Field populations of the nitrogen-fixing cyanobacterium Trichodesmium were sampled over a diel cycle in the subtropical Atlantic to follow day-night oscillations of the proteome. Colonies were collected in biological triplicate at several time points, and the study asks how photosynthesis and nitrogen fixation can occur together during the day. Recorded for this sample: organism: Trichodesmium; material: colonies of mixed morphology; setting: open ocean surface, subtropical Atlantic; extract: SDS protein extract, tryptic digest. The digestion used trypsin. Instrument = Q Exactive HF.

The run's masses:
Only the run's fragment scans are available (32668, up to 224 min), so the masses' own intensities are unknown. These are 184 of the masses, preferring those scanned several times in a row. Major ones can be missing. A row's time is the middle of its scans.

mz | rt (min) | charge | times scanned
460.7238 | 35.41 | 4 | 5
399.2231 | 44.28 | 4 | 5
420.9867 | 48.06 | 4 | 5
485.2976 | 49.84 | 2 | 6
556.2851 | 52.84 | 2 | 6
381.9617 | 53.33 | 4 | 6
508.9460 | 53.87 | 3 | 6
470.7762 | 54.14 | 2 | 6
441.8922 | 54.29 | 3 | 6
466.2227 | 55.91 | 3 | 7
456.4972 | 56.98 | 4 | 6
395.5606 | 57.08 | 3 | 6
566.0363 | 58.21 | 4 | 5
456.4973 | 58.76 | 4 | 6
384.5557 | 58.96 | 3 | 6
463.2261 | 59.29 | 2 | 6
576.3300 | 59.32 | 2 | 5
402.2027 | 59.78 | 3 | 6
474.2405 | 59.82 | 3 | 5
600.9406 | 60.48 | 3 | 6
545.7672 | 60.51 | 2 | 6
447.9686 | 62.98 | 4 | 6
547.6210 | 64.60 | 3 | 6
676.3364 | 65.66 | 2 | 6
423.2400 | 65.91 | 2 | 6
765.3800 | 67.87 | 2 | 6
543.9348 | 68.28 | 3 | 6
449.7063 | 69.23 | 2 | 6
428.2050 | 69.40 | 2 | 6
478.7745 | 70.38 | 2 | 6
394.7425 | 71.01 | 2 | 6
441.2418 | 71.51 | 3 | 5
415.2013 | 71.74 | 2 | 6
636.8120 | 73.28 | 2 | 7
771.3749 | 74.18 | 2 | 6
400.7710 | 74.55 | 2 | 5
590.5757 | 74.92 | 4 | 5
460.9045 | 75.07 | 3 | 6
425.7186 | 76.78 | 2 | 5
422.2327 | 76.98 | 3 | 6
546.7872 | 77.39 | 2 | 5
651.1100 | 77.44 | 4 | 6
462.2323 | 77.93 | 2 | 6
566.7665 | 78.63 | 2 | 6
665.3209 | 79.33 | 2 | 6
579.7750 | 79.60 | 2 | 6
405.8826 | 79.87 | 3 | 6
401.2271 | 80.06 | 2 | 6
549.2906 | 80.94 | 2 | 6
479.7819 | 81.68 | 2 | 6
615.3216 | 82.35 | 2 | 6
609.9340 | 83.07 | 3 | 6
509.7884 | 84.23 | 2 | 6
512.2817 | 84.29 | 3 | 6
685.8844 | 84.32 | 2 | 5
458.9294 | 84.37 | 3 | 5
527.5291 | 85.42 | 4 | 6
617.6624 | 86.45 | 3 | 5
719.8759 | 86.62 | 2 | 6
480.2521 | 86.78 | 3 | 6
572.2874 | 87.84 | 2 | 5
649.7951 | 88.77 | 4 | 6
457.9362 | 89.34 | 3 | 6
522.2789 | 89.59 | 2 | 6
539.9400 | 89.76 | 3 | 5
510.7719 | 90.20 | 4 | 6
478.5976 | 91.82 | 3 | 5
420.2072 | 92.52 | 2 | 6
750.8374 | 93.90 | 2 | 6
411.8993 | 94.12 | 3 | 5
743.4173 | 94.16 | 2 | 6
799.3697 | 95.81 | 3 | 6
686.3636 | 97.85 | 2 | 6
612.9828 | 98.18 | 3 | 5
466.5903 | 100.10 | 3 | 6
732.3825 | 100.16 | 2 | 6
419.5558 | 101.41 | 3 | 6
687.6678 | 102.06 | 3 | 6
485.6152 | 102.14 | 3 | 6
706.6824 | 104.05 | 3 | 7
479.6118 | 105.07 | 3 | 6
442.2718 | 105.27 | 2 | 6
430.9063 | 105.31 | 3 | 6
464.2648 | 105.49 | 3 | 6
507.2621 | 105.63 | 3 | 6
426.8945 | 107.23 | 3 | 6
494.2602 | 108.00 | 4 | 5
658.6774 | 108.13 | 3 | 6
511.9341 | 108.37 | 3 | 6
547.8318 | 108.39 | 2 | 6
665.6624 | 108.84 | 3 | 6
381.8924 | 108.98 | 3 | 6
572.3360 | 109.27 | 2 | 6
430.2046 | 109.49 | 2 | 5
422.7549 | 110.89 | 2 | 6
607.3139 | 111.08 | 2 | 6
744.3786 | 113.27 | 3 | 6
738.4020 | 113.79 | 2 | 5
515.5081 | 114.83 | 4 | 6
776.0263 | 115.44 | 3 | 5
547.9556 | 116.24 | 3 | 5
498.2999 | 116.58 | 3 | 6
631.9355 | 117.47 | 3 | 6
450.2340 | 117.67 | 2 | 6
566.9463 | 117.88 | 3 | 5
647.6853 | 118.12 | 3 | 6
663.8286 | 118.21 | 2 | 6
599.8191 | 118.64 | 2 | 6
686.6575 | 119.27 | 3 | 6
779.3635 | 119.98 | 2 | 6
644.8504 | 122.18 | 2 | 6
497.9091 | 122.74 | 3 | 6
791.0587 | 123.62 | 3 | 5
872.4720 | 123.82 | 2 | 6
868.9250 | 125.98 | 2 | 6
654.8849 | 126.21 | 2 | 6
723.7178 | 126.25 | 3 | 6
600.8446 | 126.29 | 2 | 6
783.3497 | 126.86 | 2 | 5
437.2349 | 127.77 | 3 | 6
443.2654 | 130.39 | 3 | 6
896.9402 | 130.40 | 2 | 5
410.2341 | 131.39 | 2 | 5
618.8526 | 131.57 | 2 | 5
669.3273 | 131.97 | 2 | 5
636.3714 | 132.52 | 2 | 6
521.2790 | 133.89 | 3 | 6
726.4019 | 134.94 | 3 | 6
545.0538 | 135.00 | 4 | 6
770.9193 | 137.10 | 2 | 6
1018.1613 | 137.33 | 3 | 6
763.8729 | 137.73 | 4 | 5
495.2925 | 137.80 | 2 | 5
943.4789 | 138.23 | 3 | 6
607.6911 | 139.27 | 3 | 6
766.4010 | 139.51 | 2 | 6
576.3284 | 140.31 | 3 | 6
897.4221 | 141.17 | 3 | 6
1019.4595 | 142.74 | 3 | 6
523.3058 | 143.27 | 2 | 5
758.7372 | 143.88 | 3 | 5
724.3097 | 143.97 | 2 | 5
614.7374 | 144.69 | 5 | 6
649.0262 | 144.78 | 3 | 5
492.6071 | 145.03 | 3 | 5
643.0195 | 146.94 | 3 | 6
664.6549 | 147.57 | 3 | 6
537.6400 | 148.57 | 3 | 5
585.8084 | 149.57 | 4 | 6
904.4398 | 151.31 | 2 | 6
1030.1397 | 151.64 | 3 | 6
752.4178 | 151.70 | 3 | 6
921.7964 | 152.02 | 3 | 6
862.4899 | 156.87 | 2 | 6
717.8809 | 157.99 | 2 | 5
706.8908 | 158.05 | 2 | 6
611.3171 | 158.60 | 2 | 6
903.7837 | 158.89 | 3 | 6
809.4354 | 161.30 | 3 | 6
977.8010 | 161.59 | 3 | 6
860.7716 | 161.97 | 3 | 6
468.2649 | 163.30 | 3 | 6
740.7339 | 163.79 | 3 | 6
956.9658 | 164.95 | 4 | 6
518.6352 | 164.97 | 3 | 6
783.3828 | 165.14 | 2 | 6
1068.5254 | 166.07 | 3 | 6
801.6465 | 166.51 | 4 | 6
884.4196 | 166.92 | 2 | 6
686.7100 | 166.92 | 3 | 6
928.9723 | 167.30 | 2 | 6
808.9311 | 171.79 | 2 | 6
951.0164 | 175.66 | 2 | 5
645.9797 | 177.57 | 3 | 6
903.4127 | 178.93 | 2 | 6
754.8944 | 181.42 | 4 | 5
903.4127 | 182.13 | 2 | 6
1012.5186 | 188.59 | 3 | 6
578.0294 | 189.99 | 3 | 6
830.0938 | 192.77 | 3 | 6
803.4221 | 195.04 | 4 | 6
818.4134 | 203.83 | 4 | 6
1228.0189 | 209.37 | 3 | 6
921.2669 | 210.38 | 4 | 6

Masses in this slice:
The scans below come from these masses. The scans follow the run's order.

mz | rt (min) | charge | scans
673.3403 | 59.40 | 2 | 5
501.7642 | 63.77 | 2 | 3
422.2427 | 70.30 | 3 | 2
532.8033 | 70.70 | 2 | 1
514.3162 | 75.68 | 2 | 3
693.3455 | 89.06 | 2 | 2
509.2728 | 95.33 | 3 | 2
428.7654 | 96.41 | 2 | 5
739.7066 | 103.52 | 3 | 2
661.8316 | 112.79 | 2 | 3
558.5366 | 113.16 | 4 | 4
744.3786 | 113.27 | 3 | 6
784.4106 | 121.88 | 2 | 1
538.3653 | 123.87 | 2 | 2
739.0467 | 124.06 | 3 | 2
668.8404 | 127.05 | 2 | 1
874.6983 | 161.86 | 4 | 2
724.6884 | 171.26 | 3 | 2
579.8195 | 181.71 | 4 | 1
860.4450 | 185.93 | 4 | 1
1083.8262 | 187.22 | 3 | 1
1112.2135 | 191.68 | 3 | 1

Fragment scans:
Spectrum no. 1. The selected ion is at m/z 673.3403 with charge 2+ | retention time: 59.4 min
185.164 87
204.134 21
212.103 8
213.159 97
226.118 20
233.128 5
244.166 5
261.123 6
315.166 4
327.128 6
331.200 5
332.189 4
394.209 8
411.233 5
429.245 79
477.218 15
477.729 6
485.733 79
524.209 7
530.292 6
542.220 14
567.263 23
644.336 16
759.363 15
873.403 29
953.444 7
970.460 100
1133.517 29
Peptide candidates:
- VLYPNDNTPQGK 99%
Fragment matches:
970.460,y9+
213.159,b2+
185.164,a2+
429.245,y4+
485.733,y9++
873.403,y8+
1133.517,y10+
567.263,y10++
204.134,y2+
226.118,int. PQ
644.336,y6+
477.218,y9-NH3++
759.363,y7+
542.220,int. PNDNT
212.103,int. PN
530.292,y5+
327.128,int. PND
261.123,int. YP
411.233,y4-H2O+
233.128,int. YP-CO
332.189,y3+
315.166,y3-NH3+

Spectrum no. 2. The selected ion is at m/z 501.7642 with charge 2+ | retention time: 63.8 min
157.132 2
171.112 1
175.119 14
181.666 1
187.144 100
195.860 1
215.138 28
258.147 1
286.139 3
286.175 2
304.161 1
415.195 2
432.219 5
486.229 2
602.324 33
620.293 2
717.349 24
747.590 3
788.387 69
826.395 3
Peptide candidates:
- TLADVAQER 99%
Fragment matches:
187.144,a2+
788.387,y7+
602.324,y5+
215.138,b2+
717.349,y6+
175.119,y1+
432.219,y3+
286.139,int. ADV
486.229,y4-NH3+
286.175,b3+
415.195,y3-NH3+
304.161,y2+
171.112,int. VA

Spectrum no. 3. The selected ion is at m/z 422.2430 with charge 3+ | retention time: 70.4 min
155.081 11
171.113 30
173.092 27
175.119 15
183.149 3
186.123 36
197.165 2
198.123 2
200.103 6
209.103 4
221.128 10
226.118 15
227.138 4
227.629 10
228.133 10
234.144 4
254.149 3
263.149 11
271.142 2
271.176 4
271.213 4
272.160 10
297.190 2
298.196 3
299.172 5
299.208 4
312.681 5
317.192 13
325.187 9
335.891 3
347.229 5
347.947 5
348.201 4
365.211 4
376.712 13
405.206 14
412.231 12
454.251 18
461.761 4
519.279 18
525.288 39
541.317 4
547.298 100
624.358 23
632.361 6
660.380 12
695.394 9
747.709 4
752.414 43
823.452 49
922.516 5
Peptide candidates:
- VATAVAGAVAHAAR 99%
Fragment matches:
823.452,y9+
752.414,y8+
525.288,y5+
171.113,b2+
173.092,int. AT
624.358,y6+
454.251,y4+
175.119,y1+
376.712,y8++
317.192,y3+
412.231,y9++
263.149,y5++
155.081,int. AT-H2O
228.133,int. VAG
227.629,y4++
272.160,b3+
325.187,b4-H2O+
695.394,y7+
200.103,int. AGA
312.681,y6++
299.172,int. AVAG
922.516,y10+
461.761,y10++
209.103,int. AH
348.201,y7++
254.149,b3-H2O+

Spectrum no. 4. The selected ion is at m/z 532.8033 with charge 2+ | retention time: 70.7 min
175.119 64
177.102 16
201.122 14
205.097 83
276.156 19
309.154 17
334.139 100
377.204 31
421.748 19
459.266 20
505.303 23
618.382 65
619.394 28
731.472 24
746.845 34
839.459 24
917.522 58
Peptide candidates:
- FGEIIKTEK 99%
Fragment matches:
334.139,b3+
205.097,b2+
618.382,y5+
917.522,y8+
377.204,y3+
731.472,y6+
505.303,y4+
459.266,y8++
421.748,y7-H2O++
276.156,y2+
177.102,a2+

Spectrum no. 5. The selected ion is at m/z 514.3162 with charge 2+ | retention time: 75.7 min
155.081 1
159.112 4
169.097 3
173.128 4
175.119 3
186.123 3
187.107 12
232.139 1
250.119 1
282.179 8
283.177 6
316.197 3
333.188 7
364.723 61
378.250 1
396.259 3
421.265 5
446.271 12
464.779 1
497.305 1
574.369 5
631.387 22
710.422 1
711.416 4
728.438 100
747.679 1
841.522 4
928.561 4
Peptide candidates:
- VSIPGKLTGR 99%
Fragment matches:
728.438,y7+
364.723,y7++
631.387,y6+
446.271,y4+
187.107,b2+
282.179,b3-H2O+
333.188,y3+
283.177,int. PGK
574.369,y5+
421.265,y8++
928.561,y9+
711.416,y7-NH3+
159.112,a2+
841.522,y8+
175.119,y1+
396.259,int. IPGK
316.197,y6++
169.097,b2-H2O+
186.123,int. GK
497.305,int. PGKLT
464.779,y9++
232.139,y2+
155.081,int. PG
710.422,y7-H2O+

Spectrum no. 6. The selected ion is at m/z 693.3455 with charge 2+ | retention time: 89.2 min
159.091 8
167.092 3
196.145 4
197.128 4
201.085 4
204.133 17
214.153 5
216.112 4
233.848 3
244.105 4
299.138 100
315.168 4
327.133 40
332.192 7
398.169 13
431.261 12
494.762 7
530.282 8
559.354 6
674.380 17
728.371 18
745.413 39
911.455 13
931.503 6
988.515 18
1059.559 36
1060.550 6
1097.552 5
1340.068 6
Peptide candidates:
- YYAGWADKVQGK 99%
Fragment matches:
299.138,a2+
327.133,b2+
745.413,y7+
1059.559,y10+
988.515,y9+
204.133,y2+
674.380,y6+
398.169,b3+
431.261,y4+
159.091,imm. W
530.282,y10++
494.762,y9++
332.192,y3+
559.354,y5+
931.503,y8+
244.105,int. GW
315.168,y3-NH3+
216.112,int. GW-CO

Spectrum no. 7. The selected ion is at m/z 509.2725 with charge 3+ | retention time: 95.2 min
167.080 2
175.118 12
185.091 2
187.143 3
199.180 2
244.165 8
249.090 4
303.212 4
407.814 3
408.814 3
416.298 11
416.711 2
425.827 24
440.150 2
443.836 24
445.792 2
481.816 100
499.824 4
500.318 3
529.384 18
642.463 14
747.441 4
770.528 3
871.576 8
Peptide candidates:
- M(+15.99)EYSQTQLLLKR 99%
Fragment matches:
529.384,y4+
642.463,y5+
175.118,y1+
416.298,y3+
871.576,y7+
249.090,a2+
303.212,y2+
770.528,y6+
500.318,y8++
440.150,b3+

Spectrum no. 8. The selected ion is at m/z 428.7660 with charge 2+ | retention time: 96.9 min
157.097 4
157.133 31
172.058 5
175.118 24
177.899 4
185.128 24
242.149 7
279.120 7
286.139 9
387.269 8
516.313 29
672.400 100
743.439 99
Peptide candidates:
- IAGVEVLR 95%
Fragment matches:
672.400,y6+
743.439,y7+
157.133,a2+
516.313,y4+
175.118,y1+
185.128,b2+
286.139,int. GVE
387.269,y3+
242.149,b3+
157.097,int. GV

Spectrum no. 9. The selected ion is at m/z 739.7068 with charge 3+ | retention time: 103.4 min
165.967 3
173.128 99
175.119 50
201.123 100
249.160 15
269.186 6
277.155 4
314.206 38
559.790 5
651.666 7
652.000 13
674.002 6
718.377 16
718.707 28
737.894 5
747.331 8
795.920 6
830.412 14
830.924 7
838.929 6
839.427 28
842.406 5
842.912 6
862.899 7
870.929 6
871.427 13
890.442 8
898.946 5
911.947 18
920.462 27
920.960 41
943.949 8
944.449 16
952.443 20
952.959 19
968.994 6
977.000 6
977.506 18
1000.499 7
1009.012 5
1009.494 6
Peptide candidates: unassigned

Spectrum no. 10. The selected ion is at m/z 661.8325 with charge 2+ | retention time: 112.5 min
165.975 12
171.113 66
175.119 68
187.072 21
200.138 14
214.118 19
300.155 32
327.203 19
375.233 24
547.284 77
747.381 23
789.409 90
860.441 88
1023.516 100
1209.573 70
Peptide candidates:
- IGEYAELGDVTR 99%
Fragment matches:
1023.516,y9+
789.409,y7+
860.441,y8+
547.284,y5+
1209.573,y11+
175.119,y1+
171.113,b2+
300.155,b3+
375.233,y3+
187.072,int. GE

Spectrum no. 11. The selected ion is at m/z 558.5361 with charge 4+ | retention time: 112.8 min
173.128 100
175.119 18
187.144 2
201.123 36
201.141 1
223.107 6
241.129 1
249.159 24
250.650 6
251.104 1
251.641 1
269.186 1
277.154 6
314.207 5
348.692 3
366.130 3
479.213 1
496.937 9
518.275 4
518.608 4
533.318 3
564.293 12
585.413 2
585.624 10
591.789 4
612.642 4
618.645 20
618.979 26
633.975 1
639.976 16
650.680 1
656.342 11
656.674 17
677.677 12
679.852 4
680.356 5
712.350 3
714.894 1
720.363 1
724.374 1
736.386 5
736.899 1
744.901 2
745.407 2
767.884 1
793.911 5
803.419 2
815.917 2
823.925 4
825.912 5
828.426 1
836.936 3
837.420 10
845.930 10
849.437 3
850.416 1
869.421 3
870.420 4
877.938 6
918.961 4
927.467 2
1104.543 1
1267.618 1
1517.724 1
Peptide candidates: unknown

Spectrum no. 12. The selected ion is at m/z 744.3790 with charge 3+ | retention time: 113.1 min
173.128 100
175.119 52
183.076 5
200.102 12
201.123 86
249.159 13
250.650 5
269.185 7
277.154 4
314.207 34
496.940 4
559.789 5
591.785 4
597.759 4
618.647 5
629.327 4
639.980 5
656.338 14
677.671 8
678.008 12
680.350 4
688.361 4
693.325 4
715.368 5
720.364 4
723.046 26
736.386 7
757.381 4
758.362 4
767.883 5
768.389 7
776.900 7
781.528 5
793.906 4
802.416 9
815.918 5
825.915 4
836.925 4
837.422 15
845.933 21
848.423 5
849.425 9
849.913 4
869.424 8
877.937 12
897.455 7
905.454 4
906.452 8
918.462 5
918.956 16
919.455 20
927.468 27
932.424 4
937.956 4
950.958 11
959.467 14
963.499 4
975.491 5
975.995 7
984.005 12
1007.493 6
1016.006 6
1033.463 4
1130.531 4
Peptide candidates:
- SLLYSDITRPGGNM(+15.99)YTTR(+14.02)R 45%
- SLLYSDITR(+14.02)P(+15.99)GGNMYTTRR 15%
- SLLYSDITR(+14.02)PGGNM(+15.99)YTTRR 10%
Fragment matches for the first candidate:
173.128,a2+
201.123,b2+
175.119,y1+
314.207,b3+
927.468,y16-CH4SO++
723.046,parent-CH4SO+++
845.933,y15-CH4SO++
959.467,y16++
249.159,int. LY-CO
984.005,y17-CH4SO++
877.937,y15++
678.008,y17+++ 13C
950.958,y16-NH3++
677.671,y17+++
869.424,y15-NH3++
768.389,y13-NH3++
776.900,y13++
1016.006,y17++
1007.493,y17-NH3++
639.980,y16+++
559.789,y10-CH4SO++
715.368,y18+++
825.915,y14-NH3++
688.361,y12-CH4SO++
591.785,y10++
720.364,y12++
277.154,int. LY

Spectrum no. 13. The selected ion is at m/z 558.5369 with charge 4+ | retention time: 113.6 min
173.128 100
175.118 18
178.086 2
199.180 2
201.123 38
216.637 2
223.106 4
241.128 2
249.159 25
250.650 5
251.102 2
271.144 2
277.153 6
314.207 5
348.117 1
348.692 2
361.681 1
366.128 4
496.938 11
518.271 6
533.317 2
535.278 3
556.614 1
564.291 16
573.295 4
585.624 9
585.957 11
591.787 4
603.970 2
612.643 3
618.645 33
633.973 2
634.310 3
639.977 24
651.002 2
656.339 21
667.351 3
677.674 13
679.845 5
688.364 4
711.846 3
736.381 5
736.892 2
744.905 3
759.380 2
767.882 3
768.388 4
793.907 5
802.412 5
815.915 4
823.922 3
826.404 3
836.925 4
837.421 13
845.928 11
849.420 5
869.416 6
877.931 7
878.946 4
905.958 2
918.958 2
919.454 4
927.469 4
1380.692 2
Peptide candidates: no reliable match

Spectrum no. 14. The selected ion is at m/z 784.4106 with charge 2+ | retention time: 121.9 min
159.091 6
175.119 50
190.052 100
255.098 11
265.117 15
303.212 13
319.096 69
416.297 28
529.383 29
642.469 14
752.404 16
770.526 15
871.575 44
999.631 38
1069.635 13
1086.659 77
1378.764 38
Compared with scan 7, this peptide measures about 42.01 Da heavier. Shared peaks include that scan's y1+, y2+, y3+, y4+, y5+, y6+ and y7+.
Peptide candidates:
- (+42.01)-M(+15.99)EYSQTQLLLKR 99%
Fragment matches:
190.052,b1+
1086.659,y9+
319.096,b2+
175.119,y1+
871.575,y7+
999.631,y8+
1378.764,y11+
529.383,y4+
416.297,y3+
770.526,y6+
642.469,y5+
303.212,y2+
1069.635,y9-NH3+
255.098,b2-CH4SO+

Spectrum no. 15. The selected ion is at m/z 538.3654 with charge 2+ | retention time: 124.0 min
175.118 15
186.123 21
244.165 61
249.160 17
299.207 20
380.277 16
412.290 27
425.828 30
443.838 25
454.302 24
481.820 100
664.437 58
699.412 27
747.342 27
Peptide candidates:
- IGKLPIPIPK 99%
Fragment matches:
481.820,y9++
244.165,y2+
664.437,y6+
412.290,b4+
454.302,y4+
186.123,int. GK
299.207,b3+

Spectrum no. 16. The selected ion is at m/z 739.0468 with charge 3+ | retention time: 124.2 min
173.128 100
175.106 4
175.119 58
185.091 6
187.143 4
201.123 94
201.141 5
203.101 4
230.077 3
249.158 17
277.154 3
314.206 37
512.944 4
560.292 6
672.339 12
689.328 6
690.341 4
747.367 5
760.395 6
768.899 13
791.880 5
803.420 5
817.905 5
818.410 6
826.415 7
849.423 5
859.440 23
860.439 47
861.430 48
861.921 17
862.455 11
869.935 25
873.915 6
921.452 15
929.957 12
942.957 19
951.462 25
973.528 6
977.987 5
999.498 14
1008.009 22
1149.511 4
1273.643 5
Peptide candidates:
- SLLYSDITR(+14.02)PGGNMYTTRR 20%
- SLLYSDITRPGGNMYTTR(+14.02)R 15%
Fragment matches for the first candidate:
173.128,a2+
201.123,b2+
175.119,y1+
861.430,y15-NH3++
314.206,b3+
951.462,y16++
869.935,y15++
1008.009,y17++
942.957,b17++
249.158,int. LY-CO
999.498,y17-NH3++
768.899,y13++
672.339,y17+++
826.415,y14++
185.091,int. TT-H2O
818.410,y14-NH3++ 13C
817.905,y14-NH3++
175.106,int. TT-CO
203.101,int. TT
277.154,int. LY

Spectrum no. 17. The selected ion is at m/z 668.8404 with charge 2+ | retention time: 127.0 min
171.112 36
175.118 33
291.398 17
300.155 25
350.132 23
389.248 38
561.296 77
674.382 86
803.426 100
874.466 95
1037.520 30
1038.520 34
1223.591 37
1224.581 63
Against scan 10, this peptide measures about 14.02 Da heavier. Recurring here: scan 10's b2+, b3+ and y1+. Moved by the same mass: that scan's y5+ to 561.296, y7+ to 803.426, y8+ to 874.466, y9+ to 1037.520, y11+ to 1223.591.
Peptide candidates:
- IGEYAELGD(+14.02)VTR 85%
Fragment matches:
803.426,y7+
874.466,y8+
674.382,y6+
561.296,y5+
1223.591,y11+
171.112,b2+
1038.520,y9+ 13C
175.118,y1+
1037.520,y9+
300.155,b3+
350.132,int. GEY

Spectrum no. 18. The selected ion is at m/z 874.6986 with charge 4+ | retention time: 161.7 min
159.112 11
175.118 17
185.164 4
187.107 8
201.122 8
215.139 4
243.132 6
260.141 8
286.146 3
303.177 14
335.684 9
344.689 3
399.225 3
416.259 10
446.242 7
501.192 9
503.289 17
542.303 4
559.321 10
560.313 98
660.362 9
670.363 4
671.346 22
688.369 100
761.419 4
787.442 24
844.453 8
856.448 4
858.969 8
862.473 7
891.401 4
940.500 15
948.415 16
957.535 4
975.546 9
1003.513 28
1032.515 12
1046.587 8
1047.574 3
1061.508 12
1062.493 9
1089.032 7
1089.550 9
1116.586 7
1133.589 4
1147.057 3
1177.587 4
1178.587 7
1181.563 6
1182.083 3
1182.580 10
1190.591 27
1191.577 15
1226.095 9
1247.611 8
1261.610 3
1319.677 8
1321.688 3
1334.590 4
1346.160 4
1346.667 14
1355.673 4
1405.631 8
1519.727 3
Peptide candidates:
- (+57.02)-M(+15.99)KSVITTVISAADAAGRFPSTSDLESVQGSIQR 25%
- M(+15.99)K(+57.02)SVITTVISAADAAGRFPSTSDLESVQGSIQR 10%
Fragment matches for the first candidate:
688.369,y6+
560.313,y5+
1003.513,y9+
1190.591,b23++
787.442,y7+
671.346,y6-NH3+
175.118,y1+
503.289,y4+
303.177,y2+
1346.667,b26-NH3++
159.112,int. SV-CO
416.259,y3+
335.684,y6-H2O++
1089.550,b21++
1046.587,b9+
201.122,int. TV
187.107,int. SV
1116.586,y10+
243.132,int. LE
670.363,y6-H2O+
215.139,int. IT
1346.160,b26-H2O++
542.303,y5-H2O+
344.689,y6++
1182.083,y23++
286.146,y2-NH3+

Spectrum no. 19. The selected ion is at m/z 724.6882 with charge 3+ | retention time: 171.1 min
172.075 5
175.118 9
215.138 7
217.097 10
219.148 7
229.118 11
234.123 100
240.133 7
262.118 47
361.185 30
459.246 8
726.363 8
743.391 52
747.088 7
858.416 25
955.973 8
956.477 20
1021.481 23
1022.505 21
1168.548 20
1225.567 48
Peptide candidates:
- NFVELSEKGFYDGLNFHR 99%
Fragment matches:
234.123,a2+
743.391,y6+
1225.567,y10+
262.118,b2+
361.185,b3+
858.416,y7+
1021.481,y8+
1168.548,y9+
229.118,int. VE
175.118,y1+
955.973,y16++
459.246,y3+
726.363,y6-NH3+

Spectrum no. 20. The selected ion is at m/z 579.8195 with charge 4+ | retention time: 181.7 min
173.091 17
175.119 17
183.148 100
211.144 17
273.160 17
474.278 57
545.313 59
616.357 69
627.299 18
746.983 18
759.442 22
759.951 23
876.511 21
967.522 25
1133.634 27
Peptide candidates:
- TAPIGTEELASLKEFIAAGNKR 90%
Fragment matches:
183.148,int. PI-CO
616.357,y6+
545.313,y5+
474.278,y4+
1133.634,y10+
967.522,y18++
759.951,y14++ 13C
759.442,y14++
876.511,y8+
627.299,int. PIGTEE
175.119,y1+
173.091,b2+
211.144,int. PI
273.160,y5++

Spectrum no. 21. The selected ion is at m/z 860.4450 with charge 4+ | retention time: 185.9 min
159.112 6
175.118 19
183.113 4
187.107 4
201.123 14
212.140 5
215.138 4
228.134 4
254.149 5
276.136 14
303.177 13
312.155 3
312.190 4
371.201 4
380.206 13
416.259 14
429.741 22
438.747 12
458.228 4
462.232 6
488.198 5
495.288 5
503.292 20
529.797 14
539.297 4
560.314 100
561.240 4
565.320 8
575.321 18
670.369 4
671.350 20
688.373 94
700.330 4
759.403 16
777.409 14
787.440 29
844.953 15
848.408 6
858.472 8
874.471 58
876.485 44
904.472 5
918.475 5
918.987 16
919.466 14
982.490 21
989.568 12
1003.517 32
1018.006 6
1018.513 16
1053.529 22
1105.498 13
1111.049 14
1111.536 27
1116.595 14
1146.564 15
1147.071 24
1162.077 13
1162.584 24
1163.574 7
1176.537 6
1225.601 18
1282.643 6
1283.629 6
Peptide candidates:
- M(+15.99)KSVITTVISAADAAGRFPSTSDLESVQGSIQR 99%
Fragment matches:
560.314,y5+
688.373,y6+
874.471,y8+
876.485,b8+
1003.517,y9+
787.440,y7+
1147.071,y22++ 13C
1162.584,b23++ 13C
1053.529,y20++
429.741,b8-H2O++
982.490,y18++
503.292,y4+
671.350,y6-NH3+
175.118,y1+
575.321,b5+
1225.601,y24++
759.403,b7-H2O+
1146.564,y22++
844.953,b17++
416.259,y3+
1116.595,y10+
529.797,b10-H2O++
201.123,int. TV
777.409,b7+
1111.049,y21++
276.136,b2+
303.177,y2+
380.206,b7-H2O++
1162.077,b23++
989.568,b9+
438.747,b8++
858.472,b8-H2O+
565.320,b11-H2O++
1018.006,y19++
159.112,int. SV-CO
462.232,b4+
495.288,b9++
918.475,b18++
488.198,int. PSTSD
212.140,b2-CH4SO+
670.369,y6-H2O+
215.138,int. IT
228.134,int. VQ
183.113,int. TV-H2O
187.107,int. SV

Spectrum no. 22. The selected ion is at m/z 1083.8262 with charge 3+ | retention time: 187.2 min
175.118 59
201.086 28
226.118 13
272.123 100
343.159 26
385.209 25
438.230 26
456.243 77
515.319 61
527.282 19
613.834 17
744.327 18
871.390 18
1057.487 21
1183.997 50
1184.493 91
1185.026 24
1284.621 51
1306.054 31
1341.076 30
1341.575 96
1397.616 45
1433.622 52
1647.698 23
Peptide candidates: unidentified

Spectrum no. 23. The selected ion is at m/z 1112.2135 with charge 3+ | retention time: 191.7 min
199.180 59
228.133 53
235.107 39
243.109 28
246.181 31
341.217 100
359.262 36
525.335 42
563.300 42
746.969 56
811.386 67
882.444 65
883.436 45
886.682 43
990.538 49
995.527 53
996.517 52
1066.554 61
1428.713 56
Peptide candidates:
- LINLAAAEGHPSAVMDMSFANQALAC(+57.02)EYLVK 90%
Fragment matches:
341.217,b3+
811.386,y6+
882.444,y7+
1066.554,y9+
199.180,a2+
995.527,y8+
228.133,int. IN
990.538,b10+
525.335,b5+
235.107,int. SF
359.262,y3+
246.181,y2+
243.109,int. NQ

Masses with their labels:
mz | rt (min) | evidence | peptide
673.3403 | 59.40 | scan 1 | VLYPNDNTPQGK
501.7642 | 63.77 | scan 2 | TLADVAQER
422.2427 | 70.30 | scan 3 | VATAVAGAVAHAAR
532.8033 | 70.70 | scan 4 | FGEIIKTEK
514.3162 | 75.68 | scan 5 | VSIPGKLTGR
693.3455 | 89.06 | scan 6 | YYAGWADKVQGK
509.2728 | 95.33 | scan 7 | M(+15.99)EYSQTQLLLKR
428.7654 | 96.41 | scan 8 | IAGVEVLR
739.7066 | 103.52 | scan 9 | unknown
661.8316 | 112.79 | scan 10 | IGEYAELGDVTR
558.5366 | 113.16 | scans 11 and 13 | unknown
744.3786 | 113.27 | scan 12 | SLLYSDITRPGGNM(+15.99)YTTR(+14.02)R (only a guess)
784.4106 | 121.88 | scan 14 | (+42.01)-M(+15.99)EYSQTQLLLKR
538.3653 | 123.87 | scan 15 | IGKLPIPIPK
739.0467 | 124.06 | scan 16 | SLLYSDITR(+14.02)PGGNMYTTRR (only a guess)
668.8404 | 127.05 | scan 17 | IGEYAELGD(+14.02)VTR
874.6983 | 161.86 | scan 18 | (+57.02)-M(+15.99)KSVITTVISAADAAGRFPSTSDLESVQGSIQR (only a guess)
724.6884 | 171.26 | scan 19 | NFVELSEKGFYDGLNFHR
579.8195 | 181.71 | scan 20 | TAPIGTEELASLKEFIAAGNKR
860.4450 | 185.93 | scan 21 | M(+15.99)KSVITTVISAADAAGRFPSTSDLESVQGSIQR
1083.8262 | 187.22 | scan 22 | unknown
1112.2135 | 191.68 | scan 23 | LINLAAAEGHPSAVMDMSFANQALAC(+57.02)EYLVK